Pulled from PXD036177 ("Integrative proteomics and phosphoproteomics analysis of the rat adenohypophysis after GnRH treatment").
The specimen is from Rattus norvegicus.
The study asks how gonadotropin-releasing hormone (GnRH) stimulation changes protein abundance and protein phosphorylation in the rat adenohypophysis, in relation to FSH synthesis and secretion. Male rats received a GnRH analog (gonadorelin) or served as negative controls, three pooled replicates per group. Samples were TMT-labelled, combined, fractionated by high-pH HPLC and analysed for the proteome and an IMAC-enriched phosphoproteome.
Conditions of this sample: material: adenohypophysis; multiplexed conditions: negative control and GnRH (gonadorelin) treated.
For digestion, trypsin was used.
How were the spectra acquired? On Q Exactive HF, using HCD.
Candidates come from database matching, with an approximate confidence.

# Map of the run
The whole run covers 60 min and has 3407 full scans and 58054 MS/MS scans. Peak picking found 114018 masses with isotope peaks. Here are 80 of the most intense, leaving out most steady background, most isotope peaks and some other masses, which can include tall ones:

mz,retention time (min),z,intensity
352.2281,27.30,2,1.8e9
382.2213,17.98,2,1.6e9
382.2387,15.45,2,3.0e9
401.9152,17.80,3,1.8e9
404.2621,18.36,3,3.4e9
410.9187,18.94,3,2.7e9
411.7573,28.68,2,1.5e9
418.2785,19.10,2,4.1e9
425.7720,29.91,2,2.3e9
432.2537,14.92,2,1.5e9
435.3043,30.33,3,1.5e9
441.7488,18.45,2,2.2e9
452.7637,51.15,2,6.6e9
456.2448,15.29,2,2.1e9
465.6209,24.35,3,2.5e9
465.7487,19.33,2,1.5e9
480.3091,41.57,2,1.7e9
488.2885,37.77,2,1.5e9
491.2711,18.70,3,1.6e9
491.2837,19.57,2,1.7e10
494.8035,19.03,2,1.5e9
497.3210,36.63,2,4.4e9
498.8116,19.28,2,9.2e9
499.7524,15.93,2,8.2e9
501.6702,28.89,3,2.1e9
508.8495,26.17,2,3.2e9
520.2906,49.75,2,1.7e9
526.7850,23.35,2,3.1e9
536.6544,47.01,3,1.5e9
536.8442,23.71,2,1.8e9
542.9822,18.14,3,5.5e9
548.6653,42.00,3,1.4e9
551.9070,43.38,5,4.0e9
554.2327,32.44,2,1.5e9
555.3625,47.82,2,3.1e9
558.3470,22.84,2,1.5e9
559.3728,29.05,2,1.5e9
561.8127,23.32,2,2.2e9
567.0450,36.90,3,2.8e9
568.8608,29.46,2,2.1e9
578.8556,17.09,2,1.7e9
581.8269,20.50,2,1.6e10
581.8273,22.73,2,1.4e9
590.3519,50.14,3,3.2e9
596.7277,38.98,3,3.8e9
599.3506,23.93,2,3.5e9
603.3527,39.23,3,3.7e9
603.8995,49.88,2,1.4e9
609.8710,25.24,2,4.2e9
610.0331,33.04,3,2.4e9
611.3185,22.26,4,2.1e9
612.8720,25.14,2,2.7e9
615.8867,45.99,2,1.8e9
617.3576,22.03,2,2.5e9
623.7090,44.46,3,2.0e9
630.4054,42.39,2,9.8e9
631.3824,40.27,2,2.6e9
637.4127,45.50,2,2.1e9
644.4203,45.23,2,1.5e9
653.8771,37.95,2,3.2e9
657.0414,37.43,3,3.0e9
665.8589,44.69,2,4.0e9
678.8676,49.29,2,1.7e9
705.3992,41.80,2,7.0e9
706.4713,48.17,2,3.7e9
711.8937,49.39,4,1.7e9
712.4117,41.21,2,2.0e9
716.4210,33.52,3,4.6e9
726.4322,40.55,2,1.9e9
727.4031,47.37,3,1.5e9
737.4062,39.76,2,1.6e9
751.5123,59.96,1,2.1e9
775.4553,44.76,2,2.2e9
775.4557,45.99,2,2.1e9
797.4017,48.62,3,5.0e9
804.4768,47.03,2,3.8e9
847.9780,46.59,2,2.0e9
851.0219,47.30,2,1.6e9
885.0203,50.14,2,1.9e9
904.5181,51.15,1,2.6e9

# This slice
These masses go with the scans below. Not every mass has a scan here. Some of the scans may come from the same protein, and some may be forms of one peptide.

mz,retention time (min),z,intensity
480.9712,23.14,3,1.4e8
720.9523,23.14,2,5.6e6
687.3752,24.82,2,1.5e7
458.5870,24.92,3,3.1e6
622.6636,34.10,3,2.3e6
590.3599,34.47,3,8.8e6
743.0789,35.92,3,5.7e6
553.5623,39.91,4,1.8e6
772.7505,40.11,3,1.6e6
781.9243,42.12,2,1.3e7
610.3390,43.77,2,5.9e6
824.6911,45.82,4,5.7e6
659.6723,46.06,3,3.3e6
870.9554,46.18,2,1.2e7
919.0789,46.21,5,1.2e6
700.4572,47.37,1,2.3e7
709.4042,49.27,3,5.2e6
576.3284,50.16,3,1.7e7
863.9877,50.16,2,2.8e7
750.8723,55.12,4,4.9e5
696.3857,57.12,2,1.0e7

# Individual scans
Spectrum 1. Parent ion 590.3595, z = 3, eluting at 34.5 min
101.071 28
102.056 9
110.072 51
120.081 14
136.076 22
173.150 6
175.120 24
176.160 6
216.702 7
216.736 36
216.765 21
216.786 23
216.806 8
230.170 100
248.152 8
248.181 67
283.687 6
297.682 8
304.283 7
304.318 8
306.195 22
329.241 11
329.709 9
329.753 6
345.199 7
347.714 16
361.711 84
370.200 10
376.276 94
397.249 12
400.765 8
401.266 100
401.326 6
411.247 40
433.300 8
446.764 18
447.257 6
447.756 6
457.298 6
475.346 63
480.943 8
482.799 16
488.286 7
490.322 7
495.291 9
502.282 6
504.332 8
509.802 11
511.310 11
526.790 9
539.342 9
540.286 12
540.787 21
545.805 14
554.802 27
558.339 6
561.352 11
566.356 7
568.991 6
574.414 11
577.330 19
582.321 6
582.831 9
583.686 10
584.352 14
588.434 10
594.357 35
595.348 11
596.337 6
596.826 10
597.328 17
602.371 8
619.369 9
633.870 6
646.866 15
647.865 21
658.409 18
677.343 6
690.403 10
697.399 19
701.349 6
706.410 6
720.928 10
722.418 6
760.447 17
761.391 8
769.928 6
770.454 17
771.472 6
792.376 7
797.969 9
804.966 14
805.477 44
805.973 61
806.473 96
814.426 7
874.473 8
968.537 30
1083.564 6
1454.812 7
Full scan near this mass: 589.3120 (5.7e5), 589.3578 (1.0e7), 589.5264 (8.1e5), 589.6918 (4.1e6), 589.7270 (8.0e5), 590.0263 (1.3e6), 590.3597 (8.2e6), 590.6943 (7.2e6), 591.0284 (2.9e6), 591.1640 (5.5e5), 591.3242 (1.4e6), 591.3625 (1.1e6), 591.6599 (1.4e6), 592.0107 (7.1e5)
Candidate: (tmt)-VK(tmt)DYGC(cam)LVK(tmt) (99%)
From: Protein RRP5 homolog (Pdcd11, D3ZNI3)
Peaks accounted for: 376.276 y1, 475.346 y2, 588.434 y3, 805.477 y5, 968.537 y6, 1083.564 y7, 720.928 y8++, 329.241 b1, 401.266 b3++, 482.799 b4++, 511.310 b5++, 647.865 b7++, 697.399 b8++, 582.321 b6-H2O++, 584.352 precursor-H2O+++, 136.076 imm. Y, 230.170 intact tag

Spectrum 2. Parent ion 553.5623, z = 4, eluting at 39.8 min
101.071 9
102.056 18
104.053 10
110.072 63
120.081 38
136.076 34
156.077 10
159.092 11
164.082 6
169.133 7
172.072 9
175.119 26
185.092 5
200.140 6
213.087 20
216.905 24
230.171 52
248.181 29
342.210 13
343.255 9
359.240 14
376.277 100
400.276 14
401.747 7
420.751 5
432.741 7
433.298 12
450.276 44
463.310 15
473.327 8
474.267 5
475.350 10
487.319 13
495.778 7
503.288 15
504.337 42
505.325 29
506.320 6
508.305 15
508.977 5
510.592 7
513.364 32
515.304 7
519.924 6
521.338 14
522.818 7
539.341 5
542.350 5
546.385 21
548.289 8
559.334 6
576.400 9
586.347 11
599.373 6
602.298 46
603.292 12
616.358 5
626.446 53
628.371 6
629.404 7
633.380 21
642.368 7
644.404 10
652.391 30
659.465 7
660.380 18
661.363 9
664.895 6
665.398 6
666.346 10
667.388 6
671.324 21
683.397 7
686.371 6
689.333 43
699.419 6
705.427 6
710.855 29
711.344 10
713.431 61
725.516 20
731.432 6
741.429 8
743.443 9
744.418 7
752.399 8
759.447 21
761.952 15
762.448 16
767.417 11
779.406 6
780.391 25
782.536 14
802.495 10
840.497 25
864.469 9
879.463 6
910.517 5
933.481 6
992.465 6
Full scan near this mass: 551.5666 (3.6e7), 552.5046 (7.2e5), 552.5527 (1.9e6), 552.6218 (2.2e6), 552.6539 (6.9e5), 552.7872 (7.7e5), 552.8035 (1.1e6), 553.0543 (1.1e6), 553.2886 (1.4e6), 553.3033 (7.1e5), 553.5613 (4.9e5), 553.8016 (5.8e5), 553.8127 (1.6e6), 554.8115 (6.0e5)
Candidate: (tmt)-EQDSPPMK(tmt)PGVLDAIR (99%)
From: Reticulon-1 (Rtn1, Q64548)
Peaks accounted for: 175.119 y1, 359.240 y3, 474.267 y4, 743.443 y7, 840.497 y8, 420.751 y8++, 664.895 y10++, 713.431 y11++, 761.952 y12++, 508.305 y12+++, 602.298 b3, 689.333 b4, 686.371 b8++, 342.210 y3-NH3, 671.324 b4-H2O, 101.071 imm. Q, 102.056 imm. E, 104.053 imm. M, 230.171 intact tag, 665.398 y10++ isotope, 762.448 y12++ isotope

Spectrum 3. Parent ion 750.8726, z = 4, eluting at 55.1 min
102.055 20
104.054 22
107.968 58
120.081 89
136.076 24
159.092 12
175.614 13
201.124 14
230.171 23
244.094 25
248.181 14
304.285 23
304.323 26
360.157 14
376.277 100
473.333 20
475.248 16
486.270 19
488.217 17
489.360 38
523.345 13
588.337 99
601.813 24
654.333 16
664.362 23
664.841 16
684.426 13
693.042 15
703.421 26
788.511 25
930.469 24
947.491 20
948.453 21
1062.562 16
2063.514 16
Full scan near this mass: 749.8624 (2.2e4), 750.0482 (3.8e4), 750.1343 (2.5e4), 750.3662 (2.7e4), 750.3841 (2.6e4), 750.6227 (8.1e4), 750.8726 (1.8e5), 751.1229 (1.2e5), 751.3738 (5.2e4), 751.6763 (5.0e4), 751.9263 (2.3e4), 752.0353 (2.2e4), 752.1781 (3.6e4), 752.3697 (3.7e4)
Candidate: not identified

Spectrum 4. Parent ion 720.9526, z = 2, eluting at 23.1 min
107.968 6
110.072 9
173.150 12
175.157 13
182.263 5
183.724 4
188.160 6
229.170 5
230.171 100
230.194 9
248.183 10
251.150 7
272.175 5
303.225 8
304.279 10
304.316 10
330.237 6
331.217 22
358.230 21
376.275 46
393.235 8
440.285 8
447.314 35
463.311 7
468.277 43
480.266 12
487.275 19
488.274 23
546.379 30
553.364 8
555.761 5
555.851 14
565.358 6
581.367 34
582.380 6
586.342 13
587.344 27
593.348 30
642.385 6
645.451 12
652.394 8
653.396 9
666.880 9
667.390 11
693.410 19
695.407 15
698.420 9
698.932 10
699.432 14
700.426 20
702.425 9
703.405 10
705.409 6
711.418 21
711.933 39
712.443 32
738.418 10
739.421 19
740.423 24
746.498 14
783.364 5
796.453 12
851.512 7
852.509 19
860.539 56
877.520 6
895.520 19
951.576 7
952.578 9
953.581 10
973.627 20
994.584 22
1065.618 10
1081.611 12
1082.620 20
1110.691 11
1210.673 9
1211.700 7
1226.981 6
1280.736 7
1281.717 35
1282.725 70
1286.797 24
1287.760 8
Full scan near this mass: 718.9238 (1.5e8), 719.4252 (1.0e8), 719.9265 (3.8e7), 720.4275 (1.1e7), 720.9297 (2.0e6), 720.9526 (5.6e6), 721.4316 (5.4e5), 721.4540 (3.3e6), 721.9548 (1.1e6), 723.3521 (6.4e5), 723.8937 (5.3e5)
Candidate: (tmt)-THINTVVAK(tmt) (99%)
From: Reticulon-1 (Rtn1, Q64548)
Peaks accounted for: 376.275 y1, 447.314 y2, 546.379 y3, 645.451 y4, 746.498 y5, 860.539 y6, 973.627 y7, 1110.691 y8, 555.851 y8++, 331.217 b1, 468.277 b2, 581.367 b3, 695.407 b4, 796.453 b5, 895.520 b6, 994.584 b7, 1065.618 b8, 877.520 b6-H2O, 303.225 a1, 440.285 a2, 553.364 a3, 711.933 precursor-H2O++, 712.443 precursor-NH3++, 110.072 imm. H, 230.171 intact tag

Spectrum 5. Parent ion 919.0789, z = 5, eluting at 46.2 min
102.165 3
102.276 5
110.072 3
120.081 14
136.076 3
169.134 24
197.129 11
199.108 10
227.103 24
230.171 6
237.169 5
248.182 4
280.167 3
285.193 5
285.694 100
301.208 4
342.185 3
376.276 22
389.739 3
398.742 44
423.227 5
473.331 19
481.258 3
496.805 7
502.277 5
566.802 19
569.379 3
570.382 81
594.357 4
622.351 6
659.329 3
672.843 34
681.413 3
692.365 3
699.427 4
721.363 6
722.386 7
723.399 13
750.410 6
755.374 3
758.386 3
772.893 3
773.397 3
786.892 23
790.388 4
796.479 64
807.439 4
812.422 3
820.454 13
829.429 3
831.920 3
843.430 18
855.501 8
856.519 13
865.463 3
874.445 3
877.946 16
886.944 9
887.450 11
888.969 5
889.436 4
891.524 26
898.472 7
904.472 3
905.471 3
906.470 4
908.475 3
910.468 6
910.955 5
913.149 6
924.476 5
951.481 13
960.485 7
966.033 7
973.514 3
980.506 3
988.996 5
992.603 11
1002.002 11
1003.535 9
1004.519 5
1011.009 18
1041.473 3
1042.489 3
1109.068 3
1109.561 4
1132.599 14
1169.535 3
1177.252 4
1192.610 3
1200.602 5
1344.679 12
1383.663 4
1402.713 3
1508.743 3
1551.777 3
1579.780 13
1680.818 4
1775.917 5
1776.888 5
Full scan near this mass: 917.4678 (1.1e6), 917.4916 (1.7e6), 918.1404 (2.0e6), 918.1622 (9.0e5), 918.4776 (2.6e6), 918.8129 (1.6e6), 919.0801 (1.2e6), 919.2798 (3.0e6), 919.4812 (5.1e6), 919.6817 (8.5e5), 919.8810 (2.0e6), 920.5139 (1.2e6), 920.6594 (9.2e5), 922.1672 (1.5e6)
Candidate: (tmt)-APSHQGPVEPDPMLSFTPVTLQSRPEPSSGDGAPVPEPPK(tmt) (99%)
From: a variant or close relative of Reticulon-1 (Rtn1, Q64548)
Peaks accounted for: 376.276 y1, 473.331 y2, 237.169 y2++, 570.382 y3, 285.694 y3++, 699.427 y4, 796.479 y5, 398.742 y5++, 992.603 y7, 496.805 y7++, 973.514 y17++, 301.208 b1, 622.351 b4, 750.410 b5, 807.439 b6, 502.277 b8++, 1132.599 b9, 566.802 b9++, 1344.679 b11, 672.843 b11++, 721.363 b12++, 786.892 b13++, 843.430 b14++, 886.944 b15++, 960.485 b16++, 1011.009 b17++, 1109.068 b19++, 1200.602 b33+++, 681.413 y4-H2O, 389.739 y5-H2O++, 887.450 b7-NH3, 877.946 b15-H2O++, 951.481 b16-H2O++, 1002.002 b17-H2O++, 594.357 a4, 169.134 int PV-CO, 197.129 int PV, 199.108 int TP, 227.103 int EP, 342.185 int PML, 423.227 int PVEP, 110.072 imm. H, 120.081 imm. F, 230.171 intact tag, 1109.561 b19++ isotope

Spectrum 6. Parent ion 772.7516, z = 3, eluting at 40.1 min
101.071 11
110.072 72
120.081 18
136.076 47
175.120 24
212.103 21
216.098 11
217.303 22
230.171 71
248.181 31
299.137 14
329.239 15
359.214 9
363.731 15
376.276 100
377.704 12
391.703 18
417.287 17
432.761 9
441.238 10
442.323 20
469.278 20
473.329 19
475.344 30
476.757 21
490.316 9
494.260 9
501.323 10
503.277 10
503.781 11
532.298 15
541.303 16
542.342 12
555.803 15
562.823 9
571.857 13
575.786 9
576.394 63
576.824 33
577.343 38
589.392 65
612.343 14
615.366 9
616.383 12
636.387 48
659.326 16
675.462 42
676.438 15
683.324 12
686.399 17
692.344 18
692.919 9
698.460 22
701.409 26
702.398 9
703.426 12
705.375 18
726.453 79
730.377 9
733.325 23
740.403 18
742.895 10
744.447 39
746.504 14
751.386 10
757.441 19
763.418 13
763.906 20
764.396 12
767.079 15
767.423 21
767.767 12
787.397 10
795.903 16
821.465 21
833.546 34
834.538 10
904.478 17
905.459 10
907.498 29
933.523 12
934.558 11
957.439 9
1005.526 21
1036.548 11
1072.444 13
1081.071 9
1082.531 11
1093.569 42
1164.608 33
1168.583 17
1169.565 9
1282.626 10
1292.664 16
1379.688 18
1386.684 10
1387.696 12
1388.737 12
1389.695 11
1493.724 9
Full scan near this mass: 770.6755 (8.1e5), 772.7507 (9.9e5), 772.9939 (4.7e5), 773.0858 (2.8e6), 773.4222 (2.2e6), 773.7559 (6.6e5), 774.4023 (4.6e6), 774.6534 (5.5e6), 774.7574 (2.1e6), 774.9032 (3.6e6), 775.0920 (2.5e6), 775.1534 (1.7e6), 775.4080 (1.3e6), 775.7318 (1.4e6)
Candidate: (tmt)-VLFHPNSGAAGEYGALQTVR (99%)
From: Arylsulfatase G (Arsg, Q32KJ9)
Peaks accounted for: 175.120 y1, 616.383 y5, 744.447 y7, 907.498 y8, 1036.548 y9, 1093.569 y10, 1164.608 y11, 1292.664 y13, 1379.688 y14, 1493.724 y15, 795.903 y16++, 329.239 b1, 442.323 b2, 589.392 b3, 726.453 b4, 363.731 b4++, 469.278 b6++, 541.303 b8++, 576.824 b9++, 612.343 b10++, 705.375 b12++, 787.397 y16-NH3++, 532.298 b8-H2O++, 698.460 a4, 767.079 precursor-NH3+++, 216.098 int SGA, 299.137 int PNS, 101.071 imm. Q, 110.072 imm. H, 120.081 imm. F, 136.076 imm. Y, 230.171 intact tag

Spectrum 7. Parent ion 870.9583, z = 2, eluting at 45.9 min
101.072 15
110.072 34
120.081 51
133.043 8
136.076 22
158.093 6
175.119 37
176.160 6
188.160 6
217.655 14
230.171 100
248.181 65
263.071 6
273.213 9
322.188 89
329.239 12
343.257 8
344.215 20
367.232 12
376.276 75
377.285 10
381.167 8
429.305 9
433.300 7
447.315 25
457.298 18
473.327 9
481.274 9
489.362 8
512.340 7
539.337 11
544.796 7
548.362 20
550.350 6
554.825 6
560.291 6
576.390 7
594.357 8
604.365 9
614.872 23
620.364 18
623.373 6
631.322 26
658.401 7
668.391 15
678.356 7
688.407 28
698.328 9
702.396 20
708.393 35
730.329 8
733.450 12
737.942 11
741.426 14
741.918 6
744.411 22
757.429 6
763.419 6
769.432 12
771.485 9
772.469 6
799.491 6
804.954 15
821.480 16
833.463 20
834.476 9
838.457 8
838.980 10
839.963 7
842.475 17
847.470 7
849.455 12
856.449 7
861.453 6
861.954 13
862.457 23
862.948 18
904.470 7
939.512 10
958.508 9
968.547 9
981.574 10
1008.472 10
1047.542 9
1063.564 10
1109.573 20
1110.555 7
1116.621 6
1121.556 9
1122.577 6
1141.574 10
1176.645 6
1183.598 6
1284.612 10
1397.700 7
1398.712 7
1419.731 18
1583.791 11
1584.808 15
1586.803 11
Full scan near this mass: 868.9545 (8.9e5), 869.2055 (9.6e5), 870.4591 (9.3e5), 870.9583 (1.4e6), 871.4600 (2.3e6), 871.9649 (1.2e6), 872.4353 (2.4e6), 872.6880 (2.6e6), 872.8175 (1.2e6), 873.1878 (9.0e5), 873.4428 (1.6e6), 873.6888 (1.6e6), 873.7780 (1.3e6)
Candidate: (tmt)-NLYINSELQDFR (99%)
From: Slit guidance ligand 2 (Slit2, A0A8I6A6K5)
Peaks accounted for: 175.119 y1, 322.188 y2, 678.356 y5, 1008.472 y8, 1121.556 y9, 1284.612 y10, 1397.700 y11, 344.215 b1, 457.298 b2, 620.364 b3, 733.450 b4, 1063.564 b7, 1176.645 b8, 1419.731 b10, 158.093 y1-NH3, 429.305 a2, 861.954 precursor-H2O++, 862.457 precursor-NH3++, 101.072 imm. Q, 120.081 imm. F, 136.076 imm. Y, 230.171 intact tag, 1398.712 y11 isotope

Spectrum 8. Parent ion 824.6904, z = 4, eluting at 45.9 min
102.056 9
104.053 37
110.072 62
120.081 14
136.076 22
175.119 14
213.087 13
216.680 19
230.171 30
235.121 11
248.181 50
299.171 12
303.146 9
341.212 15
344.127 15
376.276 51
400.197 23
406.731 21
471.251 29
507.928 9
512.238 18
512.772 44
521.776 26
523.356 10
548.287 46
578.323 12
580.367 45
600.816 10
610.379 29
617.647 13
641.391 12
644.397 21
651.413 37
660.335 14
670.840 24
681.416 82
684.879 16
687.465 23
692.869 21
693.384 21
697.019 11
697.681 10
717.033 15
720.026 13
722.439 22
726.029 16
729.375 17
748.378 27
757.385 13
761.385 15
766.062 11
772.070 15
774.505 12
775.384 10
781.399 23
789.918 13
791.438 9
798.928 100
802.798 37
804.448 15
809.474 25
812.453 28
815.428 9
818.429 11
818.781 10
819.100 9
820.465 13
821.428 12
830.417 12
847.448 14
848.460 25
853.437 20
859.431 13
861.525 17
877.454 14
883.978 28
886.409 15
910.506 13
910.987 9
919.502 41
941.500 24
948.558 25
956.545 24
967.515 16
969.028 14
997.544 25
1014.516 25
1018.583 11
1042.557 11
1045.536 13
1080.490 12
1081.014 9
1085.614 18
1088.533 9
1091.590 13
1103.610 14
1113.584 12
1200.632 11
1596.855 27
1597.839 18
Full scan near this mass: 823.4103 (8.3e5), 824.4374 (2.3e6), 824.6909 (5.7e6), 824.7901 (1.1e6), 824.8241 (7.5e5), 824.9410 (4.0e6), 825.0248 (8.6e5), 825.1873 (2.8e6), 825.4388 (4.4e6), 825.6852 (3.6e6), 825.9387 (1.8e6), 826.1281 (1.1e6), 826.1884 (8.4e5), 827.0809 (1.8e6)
Candidate: (tmt)-SPPVAMETASTGVAAVPDALDHSSSPTLK(tmt) with an M+1 precursor (99%)
From: Reticulon-1 (Rtn1, Q64548)
Peaks accounted for: 376.276 y1, 687.465 y4, 774.505 y5, 861.525 y6, 948.558 y7, 1085.614 y8, 600.816 y9++, 1596.855 y13, 798.928 y13++, 848.460 y14++, 883.978 y15++, 919.502 y16++, 969.028 y17++, 997.544 y18++, 1091.590 y20++, 610.379 b4, 681.416 b5, 812.453 b6, 941.500 b7, 1042.557 b8, 1113.584 b9, 1200.632 b10, 789.918 y13-H2O++, 910.506 y16-H2O++, 910.987 y16-NH3++, 299.171 int GVAA, 512.238 int PDALD, 102.056 imm. E, 104.053 imm. M, 110.072 imm. H, 230.171 intact tag

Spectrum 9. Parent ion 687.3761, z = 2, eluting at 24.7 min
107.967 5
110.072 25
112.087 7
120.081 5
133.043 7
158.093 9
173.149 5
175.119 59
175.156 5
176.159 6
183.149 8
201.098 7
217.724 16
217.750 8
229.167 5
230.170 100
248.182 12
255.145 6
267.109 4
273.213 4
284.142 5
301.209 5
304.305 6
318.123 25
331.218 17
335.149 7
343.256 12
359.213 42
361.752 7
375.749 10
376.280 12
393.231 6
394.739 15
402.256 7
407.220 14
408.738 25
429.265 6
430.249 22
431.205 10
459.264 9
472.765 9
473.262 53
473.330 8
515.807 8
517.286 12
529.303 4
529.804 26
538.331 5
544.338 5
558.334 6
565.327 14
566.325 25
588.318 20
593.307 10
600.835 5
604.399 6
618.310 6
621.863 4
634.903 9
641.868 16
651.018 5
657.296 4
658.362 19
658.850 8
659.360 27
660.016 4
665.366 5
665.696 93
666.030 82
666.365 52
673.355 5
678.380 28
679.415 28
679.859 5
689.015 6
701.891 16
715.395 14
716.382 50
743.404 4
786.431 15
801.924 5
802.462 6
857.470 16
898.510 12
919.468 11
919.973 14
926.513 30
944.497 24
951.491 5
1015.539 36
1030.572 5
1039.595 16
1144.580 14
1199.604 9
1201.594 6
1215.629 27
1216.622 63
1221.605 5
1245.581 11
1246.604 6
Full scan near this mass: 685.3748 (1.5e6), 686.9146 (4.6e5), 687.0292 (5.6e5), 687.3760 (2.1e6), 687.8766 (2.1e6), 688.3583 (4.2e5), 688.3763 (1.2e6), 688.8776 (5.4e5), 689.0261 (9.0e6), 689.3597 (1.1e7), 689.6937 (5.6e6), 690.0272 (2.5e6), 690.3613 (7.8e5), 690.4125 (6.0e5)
Candidate: (tmt)-EASAAGPIIC(cam)R (99%)
From: Proton myo-inositol cotransporter (Slc2a13, Q921A2)
Peaks accounted for: 175.119 y1, 335.149 y2, 658.362 y5, 715.395 y6, 786.431 y7, 857.470 y8, 944.497 y9, 1015.539 y10, 359.213 b1, 430.249 b2, 517.286 b3, 588.318 b4, 659.360 b5, 716.382 b6, 926.513 b8, 1039.595 b9, 158.093 y1-NH3, 318.123 y2-NH3, 431.205 y3-NH3, 331.218 a1, 402.256 a2, 678.380 precursor-H2O++, 112.087 imm. R-NH3, 133.043 imm. C(cam), 230.170 intact tag

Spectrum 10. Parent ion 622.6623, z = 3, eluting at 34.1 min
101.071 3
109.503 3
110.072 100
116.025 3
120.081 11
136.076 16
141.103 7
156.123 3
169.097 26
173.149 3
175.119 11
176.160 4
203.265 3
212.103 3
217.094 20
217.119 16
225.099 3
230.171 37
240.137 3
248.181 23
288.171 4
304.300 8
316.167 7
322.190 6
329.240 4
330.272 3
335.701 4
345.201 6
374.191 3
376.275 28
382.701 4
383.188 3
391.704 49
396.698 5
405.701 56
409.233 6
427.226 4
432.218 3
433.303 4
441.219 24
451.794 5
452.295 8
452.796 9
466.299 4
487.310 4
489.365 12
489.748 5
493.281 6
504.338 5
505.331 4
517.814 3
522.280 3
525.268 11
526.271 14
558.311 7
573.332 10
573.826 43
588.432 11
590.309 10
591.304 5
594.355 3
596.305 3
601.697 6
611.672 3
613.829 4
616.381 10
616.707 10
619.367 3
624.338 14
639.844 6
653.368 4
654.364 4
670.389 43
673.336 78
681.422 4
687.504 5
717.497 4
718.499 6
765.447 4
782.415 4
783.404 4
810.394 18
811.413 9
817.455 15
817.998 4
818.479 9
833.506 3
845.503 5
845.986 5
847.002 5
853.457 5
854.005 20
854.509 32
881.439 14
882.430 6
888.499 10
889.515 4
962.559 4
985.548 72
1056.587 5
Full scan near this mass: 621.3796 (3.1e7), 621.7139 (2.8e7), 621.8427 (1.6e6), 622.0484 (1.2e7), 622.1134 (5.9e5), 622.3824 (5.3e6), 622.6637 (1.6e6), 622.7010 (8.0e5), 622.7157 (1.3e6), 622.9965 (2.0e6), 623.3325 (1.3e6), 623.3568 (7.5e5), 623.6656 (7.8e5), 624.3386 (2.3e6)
Candidate: (tmt)-DVNDHAPAFPTSPLR (99%)
From: Protocadherin-16 (Dchs1, D4ACX8)
Peaks accounted for: 175.119 y1, 573.332 y5, 670.389 y6, 335.701 y6++, 817.455 y7, 409.233 y7++, 888.499 y8, 985.548 y9, 493.281 y9++, 1056.587 y10, 345.201 b1, 558.311 b3, 673.336 b4, 810.394 b5, 405.701 b5++, 881.439 b6, 441.219 b6++, 489.748 b7++, 525.268 b8++, 653.368 y6-NH3, 396.698 b5-H2O++, 432.218 b6-H2O++, 141.103 int AP-CO, 169.097 int AP, 240.137 int APA, 316.167 int PAF, 110.072 imm. H, 120.081 imm. F, 230.171 intact tag

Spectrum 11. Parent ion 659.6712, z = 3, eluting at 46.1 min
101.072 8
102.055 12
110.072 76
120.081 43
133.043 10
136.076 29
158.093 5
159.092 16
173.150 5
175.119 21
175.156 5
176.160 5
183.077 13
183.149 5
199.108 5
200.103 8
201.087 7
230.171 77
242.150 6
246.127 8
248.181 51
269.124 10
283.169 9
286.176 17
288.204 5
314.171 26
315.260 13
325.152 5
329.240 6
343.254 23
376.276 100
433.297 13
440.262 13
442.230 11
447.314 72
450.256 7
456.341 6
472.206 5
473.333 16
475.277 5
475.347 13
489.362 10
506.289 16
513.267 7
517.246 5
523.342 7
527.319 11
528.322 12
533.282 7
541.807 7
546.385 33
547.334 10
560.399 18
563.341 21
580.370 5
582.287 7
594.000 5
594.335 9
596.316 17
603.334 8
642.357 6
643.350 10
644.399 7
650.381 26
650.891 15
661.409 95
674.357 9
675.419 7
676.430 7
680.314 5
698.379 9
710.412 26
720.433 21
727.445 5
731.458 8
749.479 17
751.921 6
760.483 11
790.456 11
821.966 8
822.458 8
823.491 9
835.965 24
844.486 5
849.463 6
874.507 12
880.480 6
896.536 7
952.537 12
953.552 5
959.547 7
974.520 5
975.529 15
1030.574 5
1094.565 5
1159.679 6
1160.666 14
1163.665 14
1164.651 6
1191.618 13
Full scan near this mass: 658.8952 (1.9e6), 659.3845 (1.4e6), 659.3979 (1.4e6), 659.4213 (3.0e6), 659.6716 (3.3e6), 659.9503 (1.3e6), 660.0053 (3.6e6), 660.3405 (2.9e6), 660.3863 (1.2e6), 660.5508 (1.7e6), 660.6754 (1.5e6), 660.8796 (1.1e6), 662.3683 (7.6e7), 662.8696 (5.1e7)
Candidate: (ac)-SAIQASWPSGTEC(cam)IAK(tmt) (99%)
From: Tyrosine-protein kinase CSK (Csk, P32577)
Peaks accounted for: 376.276 y1, 447.314 y2, 560.399 y3, 720.433 y4, 849.463 y5, 1094.565 y8, 1191.618 y9, 596.316 y9++, 201.087 b2, 314.171 b3, 442.230 b4, 513.267 b5, 183.077 b2-H2O, 582.287 b6-H2O, 102.055 a1, 286.176 a3, 472.206 int PSGTE, 101.072 imm. Q, 133.043 imm. C(cam), 159.092 imm. W, 230.171 intact tag

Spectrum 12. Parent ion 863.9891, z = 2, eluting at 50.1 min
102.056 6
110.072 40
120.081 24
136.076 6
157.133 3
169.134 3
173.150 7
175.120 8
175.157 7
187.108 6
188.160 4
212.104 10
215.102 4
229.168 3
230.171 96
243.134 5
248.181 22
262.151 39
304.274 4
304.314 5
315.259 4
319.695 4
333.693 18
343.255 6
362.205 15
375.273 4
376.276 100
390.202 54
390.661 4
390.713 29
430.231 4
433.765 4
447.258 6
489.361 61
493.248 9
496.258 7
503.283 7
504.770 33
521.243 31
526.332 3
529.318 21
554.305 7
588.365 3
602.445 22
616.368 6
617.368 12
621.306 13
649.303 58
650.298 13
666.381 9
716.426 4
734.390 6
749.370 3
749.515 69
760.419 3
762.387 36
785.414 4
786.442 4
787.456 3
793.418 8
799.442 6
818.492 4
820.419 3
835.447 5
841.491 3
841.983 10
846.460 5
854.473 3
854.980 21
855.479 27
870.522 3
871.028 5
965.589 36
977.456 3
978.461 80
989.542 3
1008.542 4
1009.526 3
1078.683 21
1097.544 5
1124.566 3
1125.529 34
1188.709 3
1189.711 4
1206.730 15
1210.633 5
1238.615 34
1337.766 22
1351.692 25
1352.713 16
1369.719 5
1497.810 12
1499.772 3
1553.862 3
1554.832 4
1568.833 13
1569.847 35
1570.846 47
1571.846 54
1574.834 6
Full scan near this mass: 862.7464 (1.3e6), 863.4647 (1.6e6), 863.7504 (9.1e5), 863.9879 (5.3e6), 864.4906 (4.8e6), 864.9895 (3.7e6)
Candidate: (tmt)-C(cam)MQLTDFILK(tmt) (99%)
From: Large ribosomal subunit protein eL14 (Rpl14, Q63507)
Peaks accounted for: 376.276 y1, 489.361 y2, 602.445 y3, 749.515 y4, 965.589 y6, 1078.683 y7, 1206.730 y8, 1337.766 y9, 390.202 b1, 521.243 b2, 649.303 b3, 762.387 b4, 978.461 b6, 1125.529 b7, 1238.615 b8, 1351.692 b9, 1189.711 y8-NH3, 362.205 a1, 493.248 a2, 621.306 a3, 734.390 a4, 854.980 precursor-H2O++, 855.479 precursor-NH3++, 120.081 imm. F, 230.171 intact tag

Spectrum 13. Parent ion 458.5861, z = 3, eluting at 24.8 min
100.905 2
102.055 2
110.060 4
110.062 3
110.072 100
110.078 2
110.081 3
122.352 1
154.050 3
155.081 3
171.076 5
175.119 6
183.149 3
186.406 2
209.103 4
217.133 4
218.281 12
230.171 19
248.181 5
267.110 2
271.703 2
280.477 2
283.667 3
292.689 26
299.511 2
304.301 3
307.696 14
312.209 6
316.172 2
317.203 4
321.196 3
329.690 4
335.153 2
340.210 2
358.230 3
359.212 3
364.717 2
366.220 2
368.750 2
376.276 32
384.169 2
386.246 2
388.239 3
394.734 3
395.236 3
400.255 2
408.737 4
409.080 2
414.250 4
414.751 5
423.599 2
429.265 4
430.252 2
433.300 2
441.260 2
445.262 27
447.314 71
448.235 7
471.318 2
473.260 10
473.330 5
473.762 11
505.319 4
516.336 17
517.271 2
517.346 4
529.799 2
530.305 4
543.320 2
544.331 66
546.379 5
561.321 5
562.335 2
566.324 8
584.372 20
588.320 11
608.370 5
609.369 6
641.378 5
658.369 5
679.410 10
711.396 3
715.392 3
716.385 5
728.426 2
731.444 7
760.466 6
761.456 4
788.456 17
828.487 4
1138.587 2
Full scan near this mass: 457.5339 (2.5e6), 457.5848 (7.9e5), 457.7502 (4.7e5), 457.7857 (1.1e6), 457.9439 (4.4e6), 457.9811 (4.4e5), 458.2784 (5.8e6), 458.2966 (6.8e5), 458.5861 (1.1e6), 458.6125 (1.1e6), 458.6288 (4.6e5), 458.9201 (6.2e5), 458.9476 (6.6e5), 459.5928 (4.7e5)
Same neutral mass as scan 9, in a different charge state and at about the same time. Shared peaks include that scan's b1, b2, b4, b6, y1, y2, y5 and y6.
Candidate: (tmt)-EASAAGPIIC(cam)R (90%)
From: Proton myo-inositol cotransporter (Slc2a13, Q921A2)
Peaks accounted for: 175.119 y1, 335.153 y2, 448.235 y3, 561.321 y4, 658.369 y5, 329.690 y5++, 715.392 y6, 359.212 b1, 430.252 b2, 588.320 b4, 716.385 b6, 102.055 imm. E, 230.171 intact tag
Likely co-fragmented peptide: (tmt)-SAGVPFHAK(tmt)/3 at m/z 457.94, with 376.276 y1, 388.239 b2, 445.262 b3, 447.314 y2, 544.331 b4, 584.372 y3, 731.444 y4, 788.456 b6

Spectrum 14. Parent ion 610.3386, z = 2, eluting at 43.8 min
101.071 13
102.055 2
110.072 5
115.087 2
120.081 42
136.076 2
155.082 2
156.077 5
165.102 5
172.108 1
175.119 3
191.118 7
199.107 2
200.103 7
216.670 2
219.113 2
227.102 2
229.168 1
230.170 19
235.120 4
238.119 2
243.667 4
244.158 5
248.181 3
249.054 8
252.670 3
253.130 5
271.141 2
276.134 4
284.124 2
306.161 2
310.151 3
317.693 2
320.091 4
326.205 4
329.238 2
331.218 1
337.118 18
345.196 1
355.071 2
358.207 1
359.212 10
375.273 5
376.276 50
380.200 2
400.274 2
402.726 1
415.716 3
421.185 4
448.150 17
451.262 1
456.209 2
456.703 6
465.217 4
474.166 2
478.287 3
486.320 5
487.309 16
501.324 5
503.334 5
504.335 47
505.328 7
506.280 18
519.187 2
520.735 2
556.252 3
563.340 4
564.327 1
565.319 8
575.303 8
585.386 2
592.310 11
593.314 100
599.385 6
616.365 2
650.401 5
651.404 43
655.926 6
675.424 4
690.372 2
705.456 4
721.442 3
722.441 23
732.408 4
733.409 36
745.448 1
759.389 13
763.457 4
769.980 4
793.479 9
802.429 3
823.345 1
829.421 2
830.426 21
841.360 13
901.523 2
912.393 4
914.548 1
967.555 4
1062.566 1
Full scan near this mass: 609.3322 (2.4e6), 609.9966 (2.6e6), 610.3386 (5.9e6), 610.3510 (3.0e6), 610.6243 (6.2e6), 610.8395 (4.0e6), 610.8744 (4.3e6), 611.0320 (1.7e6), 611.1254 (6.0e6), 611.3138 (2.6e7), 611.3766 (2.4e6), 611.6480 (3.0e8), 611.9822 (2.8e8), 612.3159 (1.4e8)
Candidate: (tmt)-VAYISFGPH (70%)
From: Large ribosomal subunit protein eL14 (Rpl14, Q63507), if the peptide is right
Peaks accounted for: 156.077 y1, 253.130 y2, 310.151 y3, 329.238 b1, 400.274 b2, 563.340 b3, 763.457 b5, 967.555 b7, 235.120 y2-H2O, 745.448 b5-H2O, 110.072 imm. H, 120.081 imm. F, 136.076 imm. Y, 230.170 intact tag

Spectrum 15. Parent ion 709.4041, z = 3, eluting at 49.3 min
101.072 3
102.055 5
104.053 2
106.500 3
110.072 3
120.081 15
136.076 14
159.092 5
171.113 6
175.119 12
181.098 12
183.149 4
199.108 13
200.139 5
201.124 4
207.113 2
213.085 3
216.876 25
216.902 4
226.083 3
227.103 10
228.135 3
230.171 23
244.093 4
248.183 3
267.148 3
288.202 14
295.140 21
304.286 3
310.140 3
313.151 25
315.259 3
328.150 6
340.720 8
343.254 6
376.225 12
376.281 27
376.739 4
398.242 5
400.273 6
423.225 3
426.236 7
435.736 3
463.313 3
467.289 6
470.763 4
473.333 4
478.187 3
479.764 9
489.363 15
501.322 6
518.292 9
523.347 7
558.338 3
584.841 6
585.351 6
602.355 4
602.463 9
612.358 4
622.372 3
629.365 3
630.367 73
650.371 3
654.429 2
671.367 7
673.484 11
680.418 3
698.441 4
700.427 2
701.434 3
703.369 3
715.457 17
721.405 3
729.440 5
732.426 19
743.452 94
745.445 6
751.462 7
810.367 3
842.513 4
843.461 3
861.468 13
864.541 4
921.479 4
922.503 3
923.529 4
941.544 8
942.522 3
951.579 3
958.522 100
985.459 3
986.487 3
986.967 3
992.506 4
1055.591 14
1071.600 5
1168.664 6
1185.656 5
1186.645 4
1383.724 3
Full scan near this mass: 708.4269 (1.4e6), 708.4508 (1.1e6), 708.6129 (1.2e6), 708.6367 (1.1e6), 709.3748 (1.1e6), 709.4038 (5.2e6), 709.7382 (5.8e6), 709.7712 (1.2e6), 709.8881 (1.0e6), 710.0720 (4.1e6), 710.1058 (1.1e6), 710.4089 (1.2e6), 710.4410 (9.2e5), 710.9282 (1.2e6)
Candidate: (tmt)-GLTEIPTNLPETITEIR (99%)
From: Slit guidance ligand 2 (Slit2, A0A8I6A6K5)
Peaks accounted for: 175.119 y1, 288.202 y2, 518.292 y4, 732.426 y6, 861.468 y7, 958.522 y8, 479.764 y8++, 1071.600 y9, 1185.656 y10, 1383.724 y12, 400.273 b2, 501.322 b3, 630.367 b4, 743.452 b5, 941.544 b7, 1055.591 b8, 1168.664 b9, 843.461 y7-H2O, 470.763 y8-H2O++, 612.358 b4-H2O, 923.529 b7-H2O, 473.333 a3, 715.457 a5, 171.113 int PT-CO, 181.098 int PT-H2O, 199.108 int PT, 200.139 int NL-CO, 227.103 int PE, 228.135 int NL, 295.140 int PTN-H2O, 310.140 int PET-H2O, 313.151 int PTN, 328.150 int PET, 426.236 int IPTN, 102.055 imm. E, 230.171 intact tag

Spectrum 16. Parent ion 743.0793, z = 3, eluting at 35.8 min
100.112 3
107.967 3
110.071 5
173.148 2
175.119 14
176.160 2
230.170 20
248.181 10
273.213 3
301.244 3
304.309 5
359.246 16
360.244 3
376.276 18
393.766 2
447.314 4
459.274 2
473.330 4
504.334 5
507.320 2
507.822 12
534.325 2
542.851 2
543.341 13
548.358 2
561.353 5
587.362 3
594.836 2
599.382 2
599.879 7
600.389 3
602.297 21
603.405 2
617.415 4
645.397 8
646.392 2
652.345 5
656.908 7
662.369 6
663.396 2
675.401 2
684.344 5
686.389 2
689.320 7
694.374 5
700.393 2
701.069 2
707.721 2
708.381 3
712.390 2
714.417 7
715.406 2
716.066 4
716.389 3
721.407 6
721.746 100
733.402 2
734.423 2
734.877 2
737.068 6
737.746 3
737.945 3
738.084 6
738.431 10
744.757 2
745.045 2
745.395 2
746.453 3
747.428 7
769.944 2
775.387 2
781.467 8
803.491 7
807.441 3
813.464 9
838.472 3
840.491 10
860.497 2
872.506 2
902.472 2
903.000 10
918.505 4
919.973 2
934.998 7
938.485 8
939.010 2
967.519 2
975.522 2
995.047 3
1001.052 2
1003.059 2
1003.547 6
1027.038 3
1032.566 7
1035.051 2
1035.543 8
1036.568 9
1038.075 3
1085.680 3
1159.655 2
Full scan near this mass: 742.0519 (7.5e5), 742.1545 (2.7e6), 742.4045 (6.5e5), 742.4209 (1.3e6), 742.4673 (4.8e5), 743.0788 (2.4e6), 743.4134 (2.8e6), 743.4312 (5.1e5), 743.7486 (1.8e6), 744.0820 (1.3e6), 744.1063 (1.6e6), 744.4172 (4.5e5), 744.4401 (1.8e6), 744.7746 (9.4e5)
Against scan 2, the neutral mass is about 16.00 Da heavier. Shared peaks include scan 2's b3, b4, y1, y3 and y8. Shifted by that mass, divided by the ion's charge: scan 2's b8++ to 694.374, y12++ to 769.944.
Candidate: (tmt)-EQDSPPM(ox)K(tmt)PGVLDAIR (90%)
From: Reticulon-1 (Rtn1, Q64548)
Peaks accounted for: 175.119 y1, 359.246 y3, 587.362 y5, 840.491 y8, 599.382 y9++, 769.944 y12++, 813.464 y13++, 602.297 b3, 689.320 b4, 694.374 b8++, 934.998 b13++, 1027.038 b15++, 737.945 y12-CH4SO++, 781.467 y13-CH4SO++, 459.274 a2, 721.746 precursor-CH4SO+++, 737.068 precursor-H2O+++, 230.170 intact tag

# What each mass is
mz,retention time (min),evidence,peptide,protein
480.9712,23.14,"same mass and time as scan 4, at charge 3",(tmt)-THINTVVAK(tmt),Rtn1
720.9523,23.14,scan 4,(tmt)-THINTVVAK(tmt),Rtn1
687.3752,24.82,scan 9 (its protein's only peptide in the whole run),(tmt)-EASAAGPIIC(cam)R,Slc2a13 (rests on one peptide)
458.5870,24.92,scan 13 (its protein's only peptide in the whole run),(tmt)-EASAAGPIIC(cam)R,Slc2a13 (rests on one peptide)
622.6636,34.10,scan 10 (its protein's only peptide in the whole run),(tmt)-DVNDHAPAFPTSPLR,Dchs1 (rests on one peptide)
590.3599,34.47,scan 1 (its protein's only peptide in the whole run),(tmt)-VK(tmt)DYGC(cam)LVK(tmt),Pdcd11 (rests on one peptide)
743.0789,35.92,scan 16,(tmt)-EQDSPPM(ox)K(tmt)PGVLDAIR,Rtn1
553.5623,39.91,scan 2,(tmt)-EQDSPPMK(tmt)PGVLDAIR,Rtn1
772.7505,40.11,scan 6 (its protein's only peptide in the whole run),(tmt)-VLFHPNSGAAGEYGALQTVR,Arsg (rests on one peptide)
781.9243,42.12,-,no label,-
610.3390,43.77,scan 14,(tmt)-VAYISFGPH (uncertain),"Rpl14, if the peptide is right"
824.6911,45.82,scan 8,(tmt)-SPPVAMETASTGVAAVPDALDHSSSPTLK(tmt) with an M+1 precursor,Rtn1
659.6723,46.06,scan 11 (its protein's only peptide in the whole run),(ac)-SAIQASWPSGTEC(cam)IAK(tmt),Csk (rests on one peptide)
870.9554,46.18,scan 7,(tmt)-NLYINSELQDFR,Slit2
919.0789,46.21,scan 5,(tmt)-APSHQGPVEPDPMLSFTPVTLQSRPEPSSGDGAPVPEPPK(tmt),a variant or close relative of Rtn1
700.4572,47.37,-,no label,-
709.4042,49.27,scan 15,(tmt)-GLTEIPTNLPETITEIR,Slit2
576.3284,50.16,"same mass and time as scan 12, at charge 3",(tmt)-C(cam)MQLTDFILK(tmt),Rpl14
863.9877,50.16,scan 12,(tmt)-C(cam)MQLTDFILK(tmt),Rpl14
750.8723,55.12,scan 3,no label,-
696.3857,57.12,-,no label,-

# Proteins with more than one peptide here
- Scans 2, 4, 5, 8 and 16: 4 peptides of Reticulon-1 (Rtn1, Q64548) or of its close relatives.
- Scans 7 and 15: 2 peptides of Slit guidance ligand 2 (Slit2, A0A8I6A6K5). These scans cover residues 294-310 and 1323-1334 of its 1542 residues.